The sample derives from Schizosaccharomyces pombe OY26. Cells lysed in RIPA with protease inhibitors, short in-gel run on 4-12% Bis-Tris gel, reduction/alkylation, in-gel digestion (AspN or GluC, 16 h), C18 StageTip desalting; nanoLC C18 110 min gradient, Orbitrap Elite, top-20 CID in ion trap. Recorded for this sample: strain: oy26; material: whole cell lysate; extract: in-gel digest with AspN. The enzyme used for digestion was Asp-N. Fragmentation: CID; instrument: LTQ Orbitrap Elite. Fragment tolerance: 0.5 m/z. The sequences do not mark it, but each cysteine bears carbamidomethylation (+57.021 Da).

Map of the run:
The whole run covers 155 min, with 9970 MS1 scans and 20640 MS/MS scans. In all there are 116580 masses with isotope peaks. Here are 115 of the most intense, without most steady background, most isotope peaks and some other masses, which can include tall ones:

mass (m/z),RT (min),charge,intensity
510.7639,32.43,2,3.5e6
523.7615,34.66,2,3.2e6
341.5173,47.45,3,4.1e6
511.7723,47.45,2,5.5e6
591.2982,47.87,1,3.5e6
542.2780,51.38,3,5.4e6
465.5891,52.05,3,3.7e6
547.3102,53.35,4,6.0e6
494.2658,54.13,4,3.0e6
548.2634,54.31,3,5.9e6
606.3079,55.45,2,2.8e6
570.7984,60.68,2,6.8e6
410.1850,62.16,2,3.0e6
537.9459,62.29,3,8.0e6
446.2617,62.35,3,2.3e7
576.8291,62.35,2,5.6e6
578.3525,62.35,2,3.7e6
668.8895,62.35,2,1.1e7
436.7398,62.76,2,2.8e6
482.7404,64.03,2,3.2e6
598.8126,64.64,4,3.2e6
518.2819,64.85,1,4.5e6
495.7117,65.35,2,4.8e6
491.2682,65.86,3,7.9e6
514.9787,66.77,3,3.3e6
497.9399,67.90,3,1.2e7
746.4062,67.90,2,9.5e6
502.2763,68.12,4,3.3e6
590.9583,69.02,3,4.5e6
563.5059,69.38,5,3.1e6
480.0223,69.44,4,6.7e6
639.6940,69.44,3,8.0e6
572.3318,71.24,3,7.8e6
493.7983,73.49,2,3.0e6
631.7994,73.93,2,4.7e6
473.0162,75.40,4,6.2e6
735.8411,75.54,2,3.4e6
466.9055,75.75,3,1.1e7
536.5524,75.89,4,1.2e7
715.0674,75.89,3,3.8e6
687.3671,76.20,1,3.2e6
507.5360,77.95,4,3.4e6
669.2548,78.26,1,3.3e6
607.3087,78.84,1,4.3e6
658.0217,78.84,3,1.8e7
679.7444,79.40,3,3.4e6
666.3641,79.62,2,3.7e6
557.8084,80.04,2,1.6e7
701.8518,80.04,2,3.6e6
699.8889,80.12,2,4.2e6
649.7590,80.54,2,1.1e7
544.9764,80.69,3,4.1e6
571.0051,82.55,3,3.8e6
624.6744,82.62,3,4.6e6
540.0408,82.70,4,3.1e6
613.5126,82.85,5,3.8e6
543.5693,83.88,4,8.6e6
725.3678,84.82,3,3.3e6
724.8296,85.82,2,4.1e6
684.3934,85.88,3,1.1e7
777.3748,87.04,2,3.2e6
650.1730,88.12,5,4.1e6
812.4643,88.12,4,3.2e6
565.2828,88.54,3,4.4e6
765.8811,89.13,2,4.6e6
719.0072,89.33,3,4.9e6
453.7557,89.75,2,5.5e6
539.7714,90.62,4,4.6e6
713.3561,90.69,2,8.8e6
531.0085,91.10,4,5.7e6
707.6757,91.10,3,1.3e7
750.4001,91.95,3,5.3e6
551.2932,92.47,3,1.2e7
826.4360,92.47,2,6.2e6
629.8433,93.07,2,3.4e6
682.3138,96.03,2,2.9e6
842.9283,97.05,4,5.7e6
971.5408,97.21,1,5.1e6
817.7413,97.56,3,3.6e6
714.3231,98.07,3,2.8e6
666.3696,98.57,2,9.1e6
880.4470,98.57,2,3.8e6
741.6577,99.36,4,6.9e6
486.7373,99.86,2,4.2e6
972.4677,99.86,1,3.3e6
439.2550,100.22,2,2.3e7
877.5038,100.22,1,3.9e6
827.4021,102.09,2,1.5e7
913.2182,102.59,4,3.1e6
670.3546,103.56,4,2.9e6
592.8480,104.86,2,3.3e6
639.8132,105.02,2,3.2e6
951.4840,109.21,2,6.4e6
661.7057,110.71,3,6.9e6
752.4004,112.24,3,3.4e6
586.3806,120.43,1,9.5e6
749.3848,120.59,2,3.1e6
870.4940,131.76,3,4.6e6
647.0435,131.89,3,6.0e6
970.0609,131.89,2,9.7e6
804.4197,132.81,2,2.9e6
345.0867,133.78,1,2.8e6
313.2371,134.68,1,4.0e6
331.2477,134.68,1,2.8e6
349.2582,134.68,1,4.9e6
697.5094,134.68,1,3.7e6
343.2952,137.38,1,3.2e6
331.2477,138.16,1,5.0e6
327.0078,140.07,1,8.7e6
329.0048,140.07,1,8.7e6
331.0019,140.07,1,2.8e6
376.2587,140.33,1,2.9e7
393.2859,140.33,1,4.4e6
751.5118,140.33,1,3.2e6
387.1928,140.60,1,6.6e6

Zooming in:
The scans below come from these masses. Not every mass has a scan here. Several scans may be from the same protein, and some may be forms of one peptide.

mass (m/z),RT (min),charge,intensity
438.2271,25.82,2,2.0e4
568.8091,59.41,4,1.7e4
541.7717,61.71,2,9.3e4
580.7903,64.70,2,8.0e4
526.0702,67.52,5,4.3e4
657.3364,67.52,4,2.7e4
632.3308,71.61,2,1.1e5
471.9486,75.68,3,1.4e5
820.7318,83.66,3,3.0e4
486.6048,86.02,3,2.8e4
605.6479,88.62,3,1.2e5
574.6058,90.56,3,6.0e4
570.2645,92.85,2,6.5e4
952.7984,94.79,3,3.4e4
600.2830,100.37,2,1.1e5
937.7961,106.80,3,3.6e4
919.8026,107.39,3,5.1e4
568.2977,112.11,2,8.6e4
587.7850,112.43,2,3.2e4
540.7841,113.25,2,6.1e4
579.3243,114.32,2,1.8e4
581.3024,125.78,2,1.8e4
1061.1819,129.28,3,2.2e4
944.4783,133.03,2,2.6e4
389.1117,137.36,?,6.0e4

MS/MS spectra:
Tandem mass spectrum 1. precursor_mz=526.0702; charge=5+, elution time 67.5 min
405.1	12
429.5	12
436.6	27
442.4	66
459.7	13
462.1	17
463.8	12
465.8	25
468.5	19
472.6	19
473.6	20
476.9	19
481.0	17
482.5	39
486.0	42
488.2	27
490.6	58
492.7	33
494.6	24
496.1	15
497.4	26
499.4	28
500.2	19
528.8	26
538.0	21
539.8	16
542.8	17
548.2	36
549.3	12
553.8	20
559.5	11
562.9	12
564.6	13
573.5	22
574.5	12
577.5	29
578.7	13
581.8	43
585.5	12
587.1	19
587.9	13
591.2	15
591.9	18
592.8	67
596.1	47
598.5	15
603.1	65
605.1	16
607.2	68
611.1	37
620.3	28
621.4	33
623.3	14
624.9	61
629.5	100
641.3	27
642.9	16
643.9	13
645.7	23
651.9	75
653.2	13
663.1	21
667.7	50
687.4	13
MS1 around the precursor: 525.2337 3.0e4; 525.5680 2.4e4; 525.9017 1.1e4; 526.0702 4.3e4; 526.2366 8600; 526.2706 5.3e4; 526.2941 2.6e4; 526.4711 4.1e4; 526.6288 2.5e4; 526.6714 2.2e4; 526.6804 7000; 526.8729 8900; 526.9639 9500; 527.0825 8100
Identified fragments:
641.3  y6
651.9  b12^2
Suggested sequence: DSTHGRFEGSVETKGGKLVIDGHSI 90%

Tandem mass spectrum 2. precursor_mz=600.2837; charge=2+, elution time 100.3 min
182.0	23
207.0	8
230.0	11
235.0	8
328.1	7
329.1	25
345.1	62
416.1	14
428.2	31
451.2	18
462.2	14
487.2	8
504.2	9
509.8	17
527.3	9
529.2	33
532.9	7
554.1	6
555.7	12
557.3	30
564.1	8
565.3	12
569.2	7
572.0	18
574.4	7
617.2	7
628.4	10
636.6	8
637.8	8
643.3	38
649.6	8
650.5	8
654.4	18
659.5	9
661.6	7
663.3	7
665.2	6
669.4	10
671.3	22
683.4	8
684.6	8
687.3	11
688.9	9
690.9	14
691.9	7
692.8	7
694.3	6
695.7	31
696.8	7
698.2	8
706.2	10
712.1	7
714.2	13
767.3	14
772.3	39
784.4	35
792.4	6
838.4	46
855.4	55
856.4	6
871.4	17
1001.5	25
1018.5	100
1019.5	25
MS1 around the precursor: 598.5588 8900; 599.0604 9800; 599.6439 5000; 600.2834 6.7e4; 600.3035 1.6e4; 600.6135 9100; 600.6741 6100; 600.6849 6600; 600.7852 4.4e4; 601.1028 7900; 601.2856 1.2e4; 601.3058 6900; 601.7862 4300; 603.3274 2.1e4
Identified fragments:
182.0  y1 +Y
345.1  y2 +Y
416.1  y3 +A
529.2  y4 +L
643.3  y5 +N
772.3  y6 +E
871.4  y7 +V
230.0  b2 +DN
329.1  b3 +V
428.2  b4 +V
557.3  b5 +E
671.3  b6 +N
784.4  b7 +L
855.4  b8 +A
1018.5  b9 +Y
328.1  y2-NH3
767.3  b7-NH3
838.4  b8-NH3
1001.5  b9-NH3
856.4  b8+i
1019.5  b9+i
Suggested sequence: DNVVENLAYY 99%

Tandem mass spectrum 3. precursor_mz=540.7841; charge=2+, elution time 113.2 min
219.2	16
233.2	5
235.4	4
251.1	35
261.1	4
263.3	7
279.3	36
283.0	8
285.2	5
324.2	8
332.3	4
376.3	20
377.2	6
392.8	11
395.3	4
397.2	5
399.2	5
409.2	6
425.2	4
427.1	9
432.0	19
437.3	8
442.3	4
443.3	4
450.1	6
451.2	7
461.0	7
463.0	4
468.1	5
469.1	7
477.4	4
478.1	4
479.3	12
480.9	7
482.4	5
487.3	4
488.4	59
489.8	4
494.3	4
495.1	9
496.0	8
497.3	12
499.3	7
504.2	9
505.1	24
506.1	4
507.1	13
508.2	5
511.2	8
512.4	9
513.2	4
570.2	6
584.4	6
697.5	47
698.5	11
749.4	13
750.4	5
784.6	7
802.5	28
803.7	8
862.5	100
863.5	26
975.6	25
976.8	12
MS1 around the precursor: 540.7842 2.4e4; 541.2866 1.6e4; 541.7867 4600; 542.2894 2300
Identified fragments:
219.2  y2 +IS
332.3  y3 +I
802.5  y7
279.3  b2 +DY
376.3  b3 +P
749.4  b6 +YPI
862.5  b7 +I
975.6  b8 +I
784.6  y7-H2O
261.1  b2-H2O
251.1  a2
377.2  b3+i
750.4  b6+i
863.5  b7+i
976.8  b8+i
Suggested sequence: DYPYPIIIS 99%

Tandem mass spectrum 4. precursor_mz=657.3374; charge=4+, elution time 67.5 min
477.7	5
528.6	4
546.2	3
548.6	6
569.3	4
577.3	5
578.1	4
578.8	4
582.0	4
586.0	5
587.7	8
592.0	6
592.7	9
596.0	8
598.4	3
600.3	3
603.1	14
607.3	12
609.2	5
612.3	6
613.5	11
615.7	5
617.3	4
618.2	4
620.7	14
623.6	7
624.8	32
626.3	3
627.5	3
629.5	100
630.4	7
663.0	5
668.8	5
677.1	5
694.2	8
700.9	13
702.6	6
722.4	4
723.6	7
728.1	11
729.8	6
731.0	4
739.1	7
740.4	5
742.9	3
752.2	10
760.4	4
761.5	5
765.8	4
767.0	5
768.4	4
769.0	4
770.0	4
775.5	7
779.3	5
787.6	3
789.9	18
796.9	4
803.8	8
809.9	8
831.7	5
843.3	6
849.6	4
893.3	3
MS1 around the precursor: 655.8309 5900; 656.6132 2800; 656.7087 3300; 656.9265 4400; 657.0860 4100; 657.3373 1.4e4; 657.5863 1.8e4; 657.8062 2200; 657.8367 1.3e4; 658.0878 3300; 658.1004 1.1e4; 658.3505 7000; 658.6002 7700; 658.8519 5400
Identified fragments:
740.4  y7
587.7  b11^2
Suggested sequence: DSTHGRFEGSVETKGGKLVIDGHSI 90%

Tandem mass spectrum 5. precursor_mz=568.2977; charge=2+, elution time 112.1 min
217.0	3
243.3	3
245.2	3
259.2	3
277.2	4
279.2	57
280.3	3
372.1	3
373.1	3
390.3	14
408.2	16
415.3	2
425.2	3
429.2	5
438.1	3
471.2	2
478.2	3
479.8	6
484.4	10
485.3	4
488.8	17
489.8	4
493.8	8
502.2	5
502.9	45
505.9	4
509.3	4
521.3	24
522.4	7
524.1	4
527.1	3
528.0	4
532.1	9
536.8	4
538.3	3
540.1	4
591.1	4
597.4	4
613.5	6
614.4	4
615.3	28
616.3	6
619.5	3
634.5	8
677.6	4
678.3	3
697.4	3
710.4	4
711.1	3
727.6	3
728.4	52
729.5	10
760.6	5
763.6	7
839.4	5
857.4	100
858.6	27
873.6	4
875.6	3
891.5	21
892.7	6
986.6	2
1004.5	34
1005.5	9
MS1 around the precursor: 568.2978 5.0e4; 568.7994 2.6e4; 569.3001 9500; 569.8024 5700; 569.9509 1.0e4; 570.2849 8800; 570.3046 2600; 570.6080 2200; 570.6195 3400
Identified fragments:
279.2  y2 +FL
408.2  y3 +E
521.3  y4 +L
634.5  y5 +L
891.5  y7 +KE
245.2  b2 +DE
373.1  b3 +K
502.2  b4 +E
615.3  b5 +L
728.4  b6 +L
857.4  b7 +E
1004.5  b8 +F
502.9  b8^2
873.6  y7-H2O
710.4  b6-H2O
839.4  b7-H2O
986.6  b8-H2O
493.8  b8-H2O^2
217.0  a2
522.4  y4+i
616.3  b5+i
729.5  b6+i
858.6  b7+i
892.7  y7+i
1005.5  b8+i
Suggested sequence: DEKELLEFL 99%

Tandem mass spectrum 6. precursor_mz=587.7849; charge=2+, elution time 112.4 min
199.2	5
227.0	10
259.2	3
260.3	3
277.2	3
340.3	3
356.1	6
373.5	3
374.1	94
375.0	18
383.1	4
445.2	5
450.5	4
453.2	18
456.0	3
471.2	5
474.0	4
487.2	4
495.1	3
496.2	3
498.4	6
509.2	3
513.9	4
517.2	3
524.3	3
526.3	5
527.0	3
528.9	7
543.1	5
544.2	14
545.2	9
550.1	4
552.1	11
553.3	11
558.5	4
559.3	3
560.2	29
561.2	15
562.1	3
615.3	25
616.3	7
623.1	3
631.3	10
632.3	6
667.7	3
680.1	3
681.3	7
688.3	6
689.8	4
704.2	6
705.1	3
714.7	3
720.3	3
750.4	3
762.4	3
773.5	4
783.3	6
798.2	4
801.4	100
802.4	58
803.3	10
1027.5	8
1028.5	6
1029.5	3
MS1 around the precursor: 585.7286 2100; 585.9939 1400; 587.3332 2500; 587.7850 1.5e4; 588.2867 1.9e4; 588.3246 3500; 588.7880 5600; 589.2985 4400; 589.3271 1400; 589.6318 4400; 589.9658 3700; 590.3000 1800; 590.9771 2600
Identified fragments:
374.1  y3 +PEE
487.2  y4 +L
544.2  y5 +G
615.3  y6 +A
762.4  y7 +F
560.2  b5
631.3  b6 +A
688.3  b7 +G
801.4  b8 +L
1027.5  b10 +PE
356.1  y3-H2O
526.3  y5-H2O
783.3  b8-H2O
375.0  y3+i
616.3  y6+i
802.4  b8+i
1028.5  b10+i
Suggested sequence: DPSLFAGLPEE 99%

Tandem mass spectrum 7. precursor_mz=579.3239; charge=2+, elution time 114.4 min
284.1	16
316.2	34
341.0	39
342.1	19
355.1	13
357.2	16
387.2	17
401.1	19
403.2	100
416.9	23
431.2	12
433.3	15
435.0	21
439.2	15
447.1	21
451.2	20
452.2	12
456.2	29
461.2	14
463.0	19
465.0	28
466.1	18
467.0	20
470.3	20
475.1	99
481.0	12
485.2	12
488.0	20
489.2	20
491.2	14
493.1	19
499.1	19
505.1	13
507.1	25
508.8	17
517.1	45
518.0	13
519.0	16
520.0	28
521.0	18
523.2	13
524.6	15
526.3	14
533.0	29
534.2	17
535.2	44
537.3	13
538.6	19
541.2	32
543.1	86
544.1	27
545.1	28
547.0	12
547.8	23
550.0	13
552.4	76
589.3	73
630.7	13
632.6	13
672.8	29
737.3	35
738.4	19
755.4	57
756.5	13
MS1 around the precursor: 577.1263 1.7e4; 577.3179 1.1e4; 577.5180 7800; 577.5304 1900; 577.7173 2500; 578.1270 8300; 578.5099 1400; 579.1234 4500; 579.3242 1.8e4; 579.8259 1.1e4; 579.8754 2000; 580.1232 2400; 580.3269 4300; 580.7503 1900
Identified fragments:
316.2  y3 +PVT
403.2  y4 +S
589.3  y6 +SV
456.2  b4
755.4  b7 +ISV
439.2  b4-NH3
756.5  b7+i
Suggested sequence: DLLNISVSPVT 99%

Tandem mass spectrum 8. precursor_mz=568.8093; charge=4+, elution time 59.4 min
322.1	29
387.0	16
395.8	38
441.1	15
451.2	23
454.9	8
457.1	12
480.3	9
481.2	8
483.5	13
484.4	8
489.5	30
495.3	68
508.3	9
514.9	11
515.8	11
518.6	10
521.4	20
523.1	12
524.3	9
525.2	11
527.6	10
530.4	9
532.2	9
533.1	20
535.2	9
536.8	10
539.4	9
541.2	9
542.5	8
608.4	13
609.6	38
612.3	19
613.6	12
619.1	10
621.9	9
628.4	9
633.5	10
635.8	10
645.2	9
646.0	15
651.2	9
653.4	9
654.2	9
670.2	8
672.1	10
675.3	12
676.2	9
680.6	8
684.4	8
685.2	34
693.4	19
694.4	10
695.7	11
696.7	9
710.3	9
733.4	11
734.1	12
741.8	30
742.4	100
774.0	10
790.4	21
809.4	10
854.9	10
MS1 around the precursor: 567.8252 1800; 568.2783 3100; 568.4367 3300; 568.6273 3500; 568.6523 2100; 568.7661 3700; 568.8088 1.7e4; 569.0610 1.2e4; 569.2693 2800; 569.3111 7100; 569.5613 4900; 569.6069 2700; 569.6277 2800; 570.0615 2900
Identified fragments:
322.1  y2 +FR
451.2  y3 +E
693.4  y5 +EL
395.8  y6^2 +P
774.0  y13^2
612.3  b5
685.2  b12^2
495.3  b13^3 +N
854.9  b15^2 +PE
675.3  y5-H2O
790.4  y6 or b14^2
694.4  y5+i
Suggested sequence: DRVLKNSARISQNPELEFR 99%

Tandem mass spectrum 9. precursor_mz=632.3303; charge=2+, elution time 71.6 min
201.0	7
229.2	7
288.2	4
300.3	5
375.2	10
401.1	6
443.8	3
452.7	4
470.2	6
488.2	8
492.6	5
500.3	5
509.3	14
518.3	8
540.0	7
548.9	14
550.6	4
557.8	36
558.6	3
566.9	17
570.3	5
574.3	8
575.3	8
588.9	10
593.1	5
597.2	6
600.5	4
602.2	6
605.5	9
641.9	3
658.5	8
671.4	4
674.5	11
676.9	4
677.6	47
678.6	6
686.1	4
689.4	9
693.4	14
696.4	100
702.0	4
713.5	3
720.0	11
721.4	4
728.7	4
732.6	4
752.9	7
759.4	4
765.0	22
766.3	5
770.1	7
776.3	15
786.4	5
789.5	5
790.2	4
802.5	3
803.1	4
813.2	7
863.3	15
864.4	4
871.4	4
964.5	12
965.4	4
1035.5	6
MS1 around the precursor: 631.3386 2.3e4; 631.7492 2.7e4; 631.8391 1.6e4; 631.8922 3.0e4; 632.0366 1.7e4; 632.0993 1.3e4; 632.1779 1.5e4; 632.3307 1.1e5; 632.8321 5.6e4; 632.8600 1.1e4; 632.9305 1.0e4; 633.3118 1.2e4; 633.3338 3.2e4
Identified fragments:
288.2  y2 +RL
375.2  y3 +S
689.4  y6 +NSI
863.3  y8 +SS
964.5  y9 +T
1035.5  y10 +A
518.3  y10^2
229.2  b2 +DL
401.1  b4 +AT
566.9  b11^2
509.3  y10-H2O^2
871.4  b9-H2O
557.8  b11-H2O^2
201.0  a2
776.3  b8 or y7
864.4  y8+i
965.4  y9+i
Suggested sequence: DLATSSNSISRL 99%

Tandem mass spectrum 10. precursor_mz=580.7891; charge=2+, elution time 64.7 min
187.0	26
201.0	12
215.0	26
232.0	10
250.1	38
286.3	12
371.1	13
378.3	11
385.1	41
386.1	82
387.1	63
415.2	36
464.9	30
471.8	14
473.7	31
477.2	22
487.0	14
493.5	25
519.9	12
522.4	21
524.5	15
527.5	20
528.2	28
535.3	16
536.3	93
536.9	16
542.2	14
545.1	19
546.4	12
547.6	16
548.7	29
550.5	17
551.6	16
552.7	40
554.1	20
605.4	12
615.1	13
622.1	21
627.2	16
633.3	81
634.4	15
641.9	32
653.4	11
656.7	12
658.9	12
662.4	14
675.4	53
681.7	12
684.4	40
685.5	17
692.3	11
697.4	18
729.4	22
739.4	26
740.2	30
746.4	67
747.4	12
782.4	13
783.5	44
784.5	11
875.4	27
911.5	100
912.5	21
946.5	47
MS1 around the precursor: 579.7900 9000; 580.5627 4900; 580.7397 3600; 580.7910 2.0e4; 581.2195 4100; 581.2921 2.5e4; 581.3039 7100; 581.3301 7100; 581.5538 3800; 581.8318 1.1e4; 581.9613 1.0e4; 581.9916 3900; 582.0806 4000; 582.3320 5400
Identified fragments:
250.1  y2 +CA
477.2  y4 +VQ
633.3  y5 +R
746.4  y6 +I
875.4  y7 +E
946.5  y8 +A
473.7  y8^2
215.0  b2 +DV
286.3  b3 +A
415.2  b4 +E
528.2  b5 +I
684.4  b6 +R
783.5  b7 +V
911.5  b8 +Q
536.3  b9^2 +C
187.0  a2
634.4  y5+i
685.5  b6+i
747.4  y6+i
784.5  b7+i
912.5  b8+i
Suggested sequence: DVAEIRVQCA 99%

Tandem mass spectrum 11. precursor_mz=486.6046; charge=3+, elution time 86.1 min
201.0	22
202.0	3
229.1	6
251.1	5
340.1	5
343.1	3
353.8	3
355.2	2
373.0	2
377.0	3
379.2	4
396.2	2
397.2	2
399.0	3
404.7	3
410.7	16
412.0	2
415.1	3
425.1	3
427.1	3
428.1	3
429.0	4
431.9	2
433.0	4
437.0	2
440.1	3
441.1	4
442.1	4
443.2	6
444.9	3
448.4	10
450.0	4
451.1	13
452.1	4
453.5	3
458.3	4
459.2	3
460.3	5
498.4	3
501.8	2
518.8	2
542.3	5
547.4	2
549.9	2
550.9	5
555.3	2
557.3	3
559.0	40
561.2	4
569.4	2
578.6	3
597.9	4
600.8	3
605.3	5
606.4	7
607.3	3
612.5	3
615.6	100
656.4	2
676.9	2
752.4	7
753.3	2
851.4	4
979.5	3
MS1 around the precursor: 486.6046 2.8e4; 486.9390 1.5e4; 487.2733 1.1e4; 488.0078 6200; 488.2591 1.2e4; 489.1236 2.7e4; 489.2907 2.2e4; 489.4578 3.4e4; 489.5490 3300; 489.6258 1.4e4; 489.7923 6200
Identified fragments:
605.3  y5
752.4  y6 +F
851.4  y7 +V
979.5  y8 +K
559.0  y9^2 +H
615.6  y10^2 +I
410.7  y10^3
448.4  y11^3 +I
229.1  b2 +DI
458.3  y4-H2O
201.0  a2
451.1  a4
753.3  y6+i
Suggested sequence: DIIHKVFEKLSE 99%

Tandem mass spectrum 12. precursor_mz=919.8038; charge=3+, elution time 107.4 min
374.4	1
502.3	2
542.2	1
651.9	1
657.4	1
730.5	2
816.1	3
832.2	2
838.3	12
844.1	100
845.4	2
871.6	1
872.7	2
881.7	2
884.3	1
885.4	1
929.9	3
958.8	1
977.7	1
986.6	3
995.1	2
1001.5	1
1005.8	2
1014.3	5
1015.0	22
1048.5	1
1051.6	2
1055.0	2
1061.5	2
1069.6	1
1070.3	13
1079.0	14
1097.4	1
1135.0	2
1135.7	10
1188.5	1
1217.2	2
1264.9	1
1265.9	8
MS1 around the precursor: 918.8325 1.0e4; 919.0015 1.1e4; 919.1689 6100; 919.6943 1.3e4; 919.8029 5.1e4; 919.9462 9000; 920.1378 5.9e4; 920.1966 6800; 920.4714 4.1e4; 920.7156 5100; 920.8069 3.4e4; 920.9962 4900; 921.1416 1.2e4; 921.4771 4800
Identified fragments:
816.1  y14^2
872.7  y15^2 +I
929.9  y16^2 +N
1015.0  y18^2 +GL
1079.0  y19^2 +Q
844.1  y22^3 +PYL
838.3  y22-H2O^3 or y22-NH3^3
Suggested sequence: DLPYLQGLNINTIRVYQVDNSANH 99%

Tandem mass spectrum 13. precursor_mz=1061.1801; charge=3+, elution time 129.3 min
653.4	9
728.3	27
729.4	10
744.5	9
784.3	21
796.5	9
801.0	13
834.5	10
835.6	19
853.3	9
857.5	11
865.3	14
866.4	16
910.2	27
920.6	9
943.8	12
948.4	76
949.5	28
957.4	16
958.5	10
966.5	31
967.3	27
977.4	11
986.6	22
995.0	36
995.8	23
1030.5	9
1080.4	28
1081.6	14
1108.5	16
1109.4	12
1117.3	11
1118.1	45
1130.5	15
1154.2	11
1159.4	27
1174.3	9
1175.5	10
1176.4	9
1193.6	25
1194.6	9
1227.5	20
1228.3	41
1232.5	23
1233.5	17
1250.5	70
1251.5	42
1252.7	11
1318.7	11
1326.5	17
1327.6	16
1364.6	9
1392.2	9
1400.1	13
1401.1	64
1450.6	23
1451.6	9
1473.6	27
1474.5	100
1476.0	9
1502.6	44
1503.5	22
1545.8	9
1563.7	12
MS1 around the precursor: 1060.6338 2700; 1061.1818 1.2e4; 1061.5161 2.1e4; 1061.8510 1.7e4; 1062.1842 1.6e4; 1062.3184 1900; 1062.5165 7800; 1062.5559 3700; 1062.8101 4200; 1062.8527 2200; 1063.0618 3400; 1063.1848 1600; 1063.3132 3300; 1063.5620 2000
Identified fragments:
728.3  y6
865.3  y7 +H
1080.4  y9 +NT
1193.6  y10 +L
1250.5  y11 +G
1450.6  y13 +SL
1563.7  y14 +I
1174.3  y21^2
948.4  b8
866.4  b15^2
910.2  b16^2 +S
995.0  b18^2 +LG
1159.4  b21^2 +LNT
1227.5  b22^2 +H
1326.5  b24^2 +PT
1400.1  b25^2 +F
1502.6  b27^2 +FG
1175.5  y10-H2O
1232.5  y11-H2O
857.5  b15-H2O^2
966.5  y8 or b17^2
1108.5  b20^2 or y20-H2O^2
729.4  y6+i
949.5  b8+i
1081.6  y9+i
1176.4  y10-H2O+i
1194.6  y10+i
1251.5  y11+i
1451.6  y13+i
Suggested sequence: DVRGFPYIPDEDTIISLGLNTHPTFFGC 99%

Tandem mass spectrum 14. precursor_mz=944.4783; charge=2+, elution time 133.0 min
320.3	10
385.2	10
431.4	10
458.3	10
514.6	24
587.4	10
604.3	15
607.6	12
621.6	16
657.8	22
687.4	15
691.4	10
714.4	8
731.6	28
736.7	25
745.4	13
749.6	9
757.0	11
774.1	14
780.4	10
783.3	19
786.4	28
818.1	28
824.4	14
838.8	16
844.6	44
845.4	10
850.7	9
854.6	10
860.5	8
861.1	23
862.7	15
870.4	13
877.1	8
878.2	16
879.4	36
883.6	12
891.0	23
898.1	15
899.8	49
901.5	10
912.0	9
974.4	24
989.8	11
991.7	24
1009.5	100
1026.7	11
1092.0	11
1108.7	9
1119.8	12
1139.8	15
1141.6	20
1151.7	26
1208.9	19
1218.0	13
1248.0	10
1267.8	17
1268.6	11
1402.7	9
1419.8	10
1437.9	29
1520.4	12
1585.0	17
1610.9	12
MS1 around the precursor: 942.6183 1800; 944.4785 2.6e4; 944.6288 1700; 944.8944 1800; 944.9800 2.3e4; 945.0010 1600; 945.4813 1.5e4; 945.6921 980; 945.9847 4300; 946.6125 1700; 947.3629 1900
Identified fragments:
621.6  y6
749.6  y7 +Q
862.7  y8 +L
1009.5  y9 +F
1108.7  y10 +V
780.4  b8
879.4  b9 +V
1026.7  b10 +F
1139.8  b11 +L
1267.8  b12 +Q
1437.9  b14 +GI
1585.0  b15 +F
731.6  y7-H2O
844.6  y8-H2O
991.7  y9-H2O
691.4  b7-H2O
1419.8  b14-H2O
845.4  y8-H2O+i
Suggested sequence: DAASSYNAVFLQGIFATI 90%

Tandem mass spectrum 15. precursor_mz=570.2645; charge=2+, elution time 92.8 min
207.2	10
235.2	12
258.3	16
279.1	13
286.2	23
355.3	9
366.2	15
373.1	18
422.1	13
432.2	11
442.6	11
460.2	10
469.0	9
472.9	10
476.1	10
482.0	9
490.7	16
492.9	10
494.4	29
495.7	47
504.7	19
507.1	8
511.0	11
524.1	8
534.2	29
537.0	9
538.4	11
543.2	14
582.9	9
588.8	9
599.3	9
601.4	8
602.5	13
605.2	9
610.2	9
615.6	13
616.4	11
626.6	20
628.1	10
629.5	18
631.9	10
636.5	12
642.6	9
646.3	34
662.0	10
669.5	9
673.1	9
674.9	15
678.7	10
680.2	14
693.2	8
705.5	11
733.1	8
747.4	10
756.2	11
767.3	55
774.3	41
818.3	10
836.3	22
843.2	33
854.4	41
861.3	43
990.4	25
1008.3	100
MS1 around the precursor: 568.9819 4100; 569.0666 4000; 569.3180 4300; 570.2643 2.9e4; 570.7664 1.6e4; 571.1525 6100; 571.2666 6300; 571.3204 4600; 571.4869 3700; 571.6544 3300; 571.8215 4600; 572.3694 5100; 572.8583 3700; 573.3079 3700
Identified fragments:
279.1  y2 +FI
366.2  y3 +S
494.4  y4 +Q
680.2  y6 +GE
767.3  y7 +S
854.4  y8 +S
286.2  b3 +DGI
373.1  b4 +S
460.2  b5 +S
646.3  b7 +GE
774.3  b8 +Q
861.3  b9 +S
1008.3  b10 +F
355.3  b4-H2O
756.2  b8-H2O
843.2  b9-H2O
990.4  b10-H2O
Suggested sequence: DGISSGEQSFI 99%

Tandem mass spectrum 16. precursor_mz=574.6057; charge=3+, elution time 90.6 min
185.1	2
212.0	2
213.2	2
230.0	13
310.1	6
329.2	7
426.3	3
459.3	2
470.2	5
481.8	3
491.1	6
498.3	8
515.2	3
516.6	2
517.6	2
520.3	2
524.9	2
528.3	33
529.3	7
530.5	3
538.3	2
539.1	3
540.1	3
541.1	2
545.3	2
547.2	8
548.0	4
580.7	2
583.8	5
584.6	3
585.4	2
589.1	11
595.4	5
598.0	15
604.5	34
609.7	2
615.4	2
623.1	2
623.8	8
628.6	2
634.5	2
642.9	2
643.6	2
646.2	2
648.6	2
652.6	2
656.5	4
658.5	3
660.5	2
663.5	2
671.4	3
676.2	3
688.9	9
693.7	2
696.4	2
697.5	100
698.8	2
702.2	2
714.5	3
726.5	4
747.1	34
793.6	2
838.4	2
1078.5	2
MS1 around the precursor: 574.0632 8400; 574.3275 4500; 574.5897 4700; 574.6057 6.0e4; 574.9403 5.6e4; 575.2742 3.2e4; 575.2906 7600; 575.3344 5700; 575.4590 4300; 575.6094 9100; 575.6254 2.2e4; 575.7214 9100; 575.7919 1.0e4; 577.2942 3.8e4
Identified fragments:
310.1  y3 +PHG
528.3  y5 +FA
426.3  y8^2 +HSV
547.2  y10^2 +LE
604.5  y11^2 +N
697.5  y12^2 +W
747.1  y13^2 +V
230.0  b2 +DN
329.2  b3 +V
515.2  b4 +W
598.0  b10^2
671.4  b11^2 +F
589.1  b10-H2O^2
529.3  y5+i
Suggested sequence: DNVWNLEHSVFAPHG 99%

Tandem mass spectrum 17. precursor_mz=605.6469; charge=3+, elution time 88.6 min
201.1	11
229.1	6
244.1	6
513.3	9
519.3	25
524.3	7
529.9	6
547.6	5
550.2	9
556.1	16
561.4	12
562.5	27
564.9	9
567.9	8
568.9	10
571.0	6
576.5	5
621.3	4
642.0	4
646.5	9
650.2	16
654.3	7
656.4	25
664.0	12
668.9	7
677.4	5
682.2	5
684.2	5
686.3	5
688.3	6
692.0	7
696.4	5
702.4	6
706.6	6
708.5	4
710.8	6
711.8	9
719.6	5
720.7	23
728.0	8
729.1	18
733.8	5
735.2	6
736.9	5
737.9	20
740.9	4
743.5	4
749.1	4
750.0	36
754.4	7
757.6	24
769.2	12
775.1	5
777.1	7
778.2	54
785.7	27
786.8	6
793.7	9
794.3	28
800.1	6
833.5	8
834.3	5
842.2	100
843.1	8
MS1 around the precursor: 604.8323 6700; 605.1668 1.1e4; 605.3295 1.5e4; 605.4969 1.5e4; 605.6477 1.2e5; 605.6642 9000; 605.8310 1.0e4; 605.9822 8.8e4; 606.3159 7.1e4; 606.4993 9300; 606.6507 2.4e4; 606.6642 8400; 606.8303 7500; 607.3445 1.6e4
Identified fragments:
668.9  y11^2
794.3  y13^2 +IH
229.1  b2 +DI
556.1  b9^2
720.7  b12^2 +LSE
778.2  b13^2 +D
519.3  b13^3
842.2  b14^2 +Q
201.1  a2
Suggested sequence: DIIHKVFEKLSEDQN 99%

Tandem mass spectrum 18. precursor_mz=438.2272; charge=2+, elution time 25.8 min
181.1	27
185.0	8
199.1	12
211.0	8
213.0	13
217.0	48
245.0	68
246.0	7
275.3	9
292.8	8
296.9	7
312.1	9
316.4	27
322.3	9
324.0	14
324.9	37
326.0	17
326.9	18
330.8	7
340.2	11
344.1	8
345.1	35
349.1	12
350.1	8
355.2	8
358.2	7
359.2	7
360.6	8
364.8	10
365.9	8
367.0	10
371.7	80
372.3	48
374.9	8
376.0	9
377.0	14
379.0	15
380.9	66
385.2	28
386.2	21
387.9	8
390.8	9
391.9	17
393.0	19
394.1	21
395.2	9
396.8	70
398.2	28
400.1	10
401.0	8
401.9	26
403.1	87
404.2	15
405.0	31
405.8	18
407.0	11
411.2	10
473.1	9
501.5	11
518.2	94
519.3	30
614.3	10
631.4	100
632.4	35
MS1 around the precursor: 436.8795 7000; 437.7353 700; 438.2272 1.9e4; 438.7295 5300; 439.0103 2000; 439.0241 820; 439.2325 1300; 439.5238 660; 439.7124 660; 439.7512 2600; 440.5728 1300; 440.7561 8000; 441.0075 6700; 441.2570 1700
Identified fragments:
275.3  y2 +KK
403.1  y3 +Q
518.2  y4 +D
631.4  y5 +I
380.9  y6^2 +E
245.0  b2 +DE
358.2  b3 +I
473.1  b4 +D
385.2  y3-H2O
340.2  b3-H2O
217.0  a2
404.2  y3+i
519.3  y4+i
632.4  y5+i
Suggested sequence: DEIDQKK 98%

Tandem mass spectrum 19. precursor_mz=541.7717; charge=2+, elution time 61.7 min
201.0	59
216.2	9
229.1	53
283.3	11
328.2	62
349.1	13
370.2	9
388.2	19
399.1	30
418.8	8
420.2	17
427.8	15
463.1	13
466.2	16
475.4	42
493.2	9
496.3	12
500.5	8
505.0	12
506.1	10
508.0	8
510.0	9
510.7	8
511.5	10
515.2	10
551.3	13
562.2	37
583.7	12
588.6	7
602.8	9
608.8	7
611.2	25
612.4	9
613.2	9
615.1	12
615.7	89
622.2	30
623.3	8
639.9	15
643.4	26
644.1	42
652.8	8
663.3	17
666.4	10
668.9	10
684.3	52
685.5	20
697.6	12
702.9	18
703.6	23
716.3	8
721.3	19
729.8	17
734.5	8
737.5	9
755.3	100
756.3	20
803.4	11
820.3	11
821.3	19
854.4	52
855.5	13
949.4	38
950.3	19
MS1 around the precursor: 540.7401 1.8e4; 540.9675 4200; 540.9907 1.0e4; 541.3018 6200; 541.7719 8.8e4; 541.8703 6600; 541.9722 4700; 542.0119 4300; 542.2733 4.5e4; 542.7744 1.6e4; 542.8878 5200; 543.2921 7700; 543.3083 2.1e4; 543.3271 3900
Identified fragments:
349.1  y3 +SKD
420.2  y4 +A
684.3  y6 +YT
755.3  y7 +A
854.4  y8 +V
427.8  y8^2
229.1  b2 +DL
328.2  b3 +V
399.1  b4 +A
562.2  b5 +Y
663.3  b6 +T
734.5  b7 +A
821.3  b8 +S
949.4  b9 +K
716.3  b7-H2O
803.4  b8-H2O
201.0  a2
475.4  b9^2 or y9-H2O^2
685.5  y6+i
756.3  y7+i
855.5  y8+i
950.3  b9+i
Suggested sequence: DLVAYTASKD 99%

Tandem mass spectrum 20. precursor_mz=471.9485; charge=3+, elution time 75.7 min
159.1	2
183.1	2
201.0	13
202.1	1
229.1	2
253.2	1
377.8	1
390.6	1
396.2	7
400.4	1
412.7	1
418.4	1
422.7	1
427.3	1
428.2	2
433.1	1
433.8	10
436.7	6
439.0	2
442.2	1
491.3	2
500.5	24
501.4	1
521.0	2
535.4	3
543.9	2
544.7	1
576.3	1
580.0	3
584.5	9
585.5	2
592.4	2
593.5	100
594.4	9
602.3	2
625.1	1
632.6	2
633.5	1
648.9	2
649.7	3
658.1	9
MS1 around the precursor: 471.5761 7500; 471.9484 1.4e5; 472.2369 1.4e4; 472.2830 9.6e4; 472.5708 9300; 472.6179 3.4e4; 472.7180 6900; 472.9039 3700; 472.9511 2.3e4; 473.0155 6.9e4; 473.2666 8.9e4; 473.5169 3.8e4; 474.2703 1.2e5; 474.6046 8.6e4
Identified fragments:
602.3  y5
500.5  y9^2
593.5  y10^2 +W
396.2  y10^3
433.8  y11^3 +L
229.1  b2 +DL
592.4  b10^2
201.0  a2
584.5  y10-H2O^2 or y5-H2O
Suggested sequence: DLWGRALSRKLV 95%

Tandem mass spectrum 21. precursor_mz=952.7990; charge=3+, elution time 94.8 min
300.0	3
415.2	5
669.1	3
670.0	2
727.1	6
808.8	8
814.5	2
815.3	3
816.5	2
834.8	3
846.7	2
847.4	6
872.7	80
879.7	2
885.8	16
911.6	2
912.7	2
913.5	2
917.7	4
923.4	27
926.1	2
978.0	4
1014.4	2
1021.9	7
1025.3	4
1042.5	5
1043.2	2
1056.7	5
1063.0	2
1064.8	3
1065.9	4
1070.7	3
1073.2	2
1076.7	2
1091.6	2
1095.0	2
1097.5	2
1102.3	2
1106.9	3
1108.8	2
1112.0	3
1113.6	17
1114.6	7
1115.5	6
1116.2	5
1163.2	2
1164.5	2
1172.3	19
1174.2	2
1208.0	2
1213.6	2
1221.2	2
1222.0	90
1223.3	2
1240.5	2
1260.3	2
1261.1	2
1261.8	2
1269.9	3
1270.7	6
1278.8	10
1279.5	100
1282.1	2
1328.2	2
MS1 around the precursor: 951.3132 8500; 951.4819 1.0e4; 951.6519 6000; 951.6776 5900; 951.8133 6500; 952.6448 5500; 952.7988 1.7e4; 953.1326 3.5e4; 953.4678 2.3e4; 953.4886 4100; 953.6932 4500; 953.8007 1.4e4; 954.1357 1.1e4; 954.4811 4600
Identified fragments:
300.0  y3 +PLA
415.2  y4 +D
815.3  y8
1113.6  y12
1025.3  b8
872.7  b14^2
978.0  b17^2 +PGG
1064.8  b19^2 +SS
1172.3  b21^2 +TL
1222.0  b22^2 +V
1279.5  b23^2 +D
885.8  b24^3 +P
923.4  b25^3 +L
1112.0  y21-H2O^2
816.5  y8+i
1114.6  y12+i
Suggested sequence: DTNERFYVRGVDYQPGGSSTLVDPLA 99%

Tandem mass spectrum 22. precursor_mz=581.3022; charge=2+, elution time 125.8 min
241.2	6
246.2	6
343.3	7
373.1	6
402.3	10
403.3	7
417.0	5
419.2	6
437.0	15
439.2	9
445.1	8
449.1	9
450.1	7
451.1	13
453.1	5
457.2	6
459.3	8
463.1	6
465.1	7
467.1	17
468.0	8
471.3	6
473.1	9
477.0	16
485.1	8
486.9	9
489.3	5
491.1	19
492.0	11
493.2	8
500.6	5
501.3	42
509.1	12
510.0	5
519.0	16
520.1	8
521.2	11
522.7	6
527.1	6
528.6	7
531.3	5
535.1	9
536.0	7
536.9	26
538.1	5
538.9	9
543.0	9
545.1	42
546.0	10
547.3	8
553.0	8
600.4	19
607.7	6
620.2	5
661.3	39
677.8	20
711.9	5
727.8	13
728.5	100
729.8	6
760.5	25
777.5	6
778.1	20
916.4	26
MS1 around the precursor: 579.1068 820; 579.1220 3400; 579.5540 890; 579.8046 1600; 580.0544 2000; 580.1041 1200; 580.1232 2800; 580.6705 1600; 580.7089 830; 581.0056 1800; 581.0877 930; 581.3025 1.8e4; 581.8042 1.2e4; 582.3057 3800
Identified fragments:
246.2  y2 +NL
402.3  y4 +GV
501.3  y5 +V
600.4  y6 +V
661.3  b6
760.5  b7 +V
916.4  b9 +GV
Suggested sequence: DAPMFVVGVNL 70%

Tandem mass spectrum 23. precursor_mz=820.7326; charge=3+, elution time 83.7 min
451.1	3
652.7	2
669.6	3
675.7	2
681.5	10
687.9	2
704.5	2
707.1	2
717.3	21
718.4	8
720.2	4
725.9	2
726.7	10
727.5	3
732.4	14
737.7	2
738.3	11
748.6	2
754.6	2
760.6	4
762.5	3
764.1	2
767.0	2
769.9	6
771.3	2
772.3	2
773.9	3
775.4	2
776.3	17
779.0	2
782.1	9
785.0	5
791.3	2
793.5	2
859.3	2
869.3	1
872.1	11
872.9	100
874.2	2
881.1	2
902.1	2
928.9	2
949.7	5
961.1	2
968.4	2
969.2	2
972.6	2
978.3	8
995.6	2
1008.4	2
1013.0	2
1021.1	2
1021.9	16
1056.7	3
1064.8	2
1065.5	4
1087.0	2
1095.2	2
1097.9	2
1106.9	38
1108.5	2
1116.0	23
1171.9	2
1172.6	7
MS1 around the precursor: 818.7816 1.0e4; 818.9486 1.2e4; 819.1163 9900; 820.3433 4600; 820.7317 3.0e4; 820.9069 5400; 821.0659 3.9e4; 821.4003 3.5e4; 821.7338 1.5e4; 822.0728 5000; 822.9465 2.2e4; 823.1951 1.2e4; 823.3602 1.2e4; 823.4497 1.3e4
Identified fragments:
717.3  y8
669.6  b11^2
726.7  b12^2 +D
872.9  b14^2 +YQ
949.7  b16^2 +PG
1021.9  b18^2 +GS
681.5  b18^3
1116.0  b20^2 +ST
782.1  b21^3 +L
738.3  b20-H2O^3 or b20-NH3^3
1106.9  b20-H2O^2 or b20-NH3^2
Suggested sequence: DTNERFYVRGVDYQPGGSSTLV 99%

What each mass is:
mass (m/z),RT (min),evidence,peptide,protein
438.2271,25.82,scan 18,DEIDQKK,plb3
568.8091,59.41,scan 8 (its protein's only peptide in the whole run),DRVLKNSARISQNPELEFR,utp25 (rests on one peptide)
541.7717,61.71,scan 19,DLVAYTASKD,gpd3
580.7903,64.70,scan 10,DVAEIRVQCA,gas5
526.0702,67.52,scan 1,DSTHGRFEGSVETKGGKLVIDGHSI,gpd3
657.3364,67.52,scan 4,DSTHGRFEGSVETKGGKLVIDGHSI,gpd3
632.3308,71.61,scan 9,DLATSSNSISRL,gas5
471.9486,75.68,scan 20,DLWGRALSRKLV,plb3 (or a close relative)
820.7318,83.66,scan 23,DTNERFYVRGVDYQPGGSSTLV,gas5
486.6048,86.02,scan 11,DIIHKVFEKLSE,plb3
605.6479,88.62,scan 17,DIIHKVFEKLSEDQN,plb3
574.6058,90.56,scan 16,DNVWNLEHSVFAPHG,plb3 (or a close relative)
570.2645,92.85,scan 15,DGISSGEQSFI,plb3
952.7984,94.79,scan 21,DTNERFYVRGVDYQPGGSSTLVDPLA,gas5
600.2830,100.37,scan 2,DNVVENLAYY,plb3
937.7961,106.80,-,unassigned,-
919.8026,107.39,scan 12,DLPYLQGLNINTIRVYQVDNSANH,gas5
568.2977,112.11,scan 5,DEKELLEFL,SPCC1322.09
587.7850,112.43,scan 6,DPSLFAGLPEE,SPCC1322.09
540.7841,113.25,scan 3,DYPYPIIIS,plb3
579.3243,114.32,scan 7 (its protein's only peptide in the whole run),DLLNISVSPVT,los1 (rests on one peptide)
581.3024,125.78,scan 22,DAPMFVVGVNL (uncertain),"gpd3, if the peptide is right"
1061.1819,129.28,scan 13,DVRGFPYIPDEDTIISLGLNTHPTFFGC,plb3
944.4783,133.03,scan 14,DAASSYNAVFLQGIFATI,gas5
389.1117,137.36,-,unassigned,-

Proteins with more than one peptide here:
- Scans 1, 4 and 19: 2 peptides of Glyceraldehyde-3-phosphate dehydrogenase 2 (gpd3, O43026). These scans cover residues 50-74 and 326-335 of its 335 residues. Scan 22 may belong here too.
- Scans 2, 3, 11, 13, 15, 16, 17, 18 and 20: 9 peptides of Probable lysophospholipase 3 (plb3, O13857). These scans cover residues 88-98, 202-226, 231-237, 247-258, 282-290, 381-395 and 487-514 of its 662 residues. 2 of the peptides could also come from a close relative.
- Scans 5 and 6: 2 peptides of Maintenance of telomere capping protein 1 (SPCC1322.09, O94548). These scans cover residues 47-55 and 425-435 of its 455 residues.
- Scans 9, 10, 12, 14, 21 and 23: 6 peptides of 1,3-beta-glucanosyltransferase gas5 (gas5, O13692). These scans cover residues 40-65, 73-96, 113-142 and 200-209 of its 510 residues.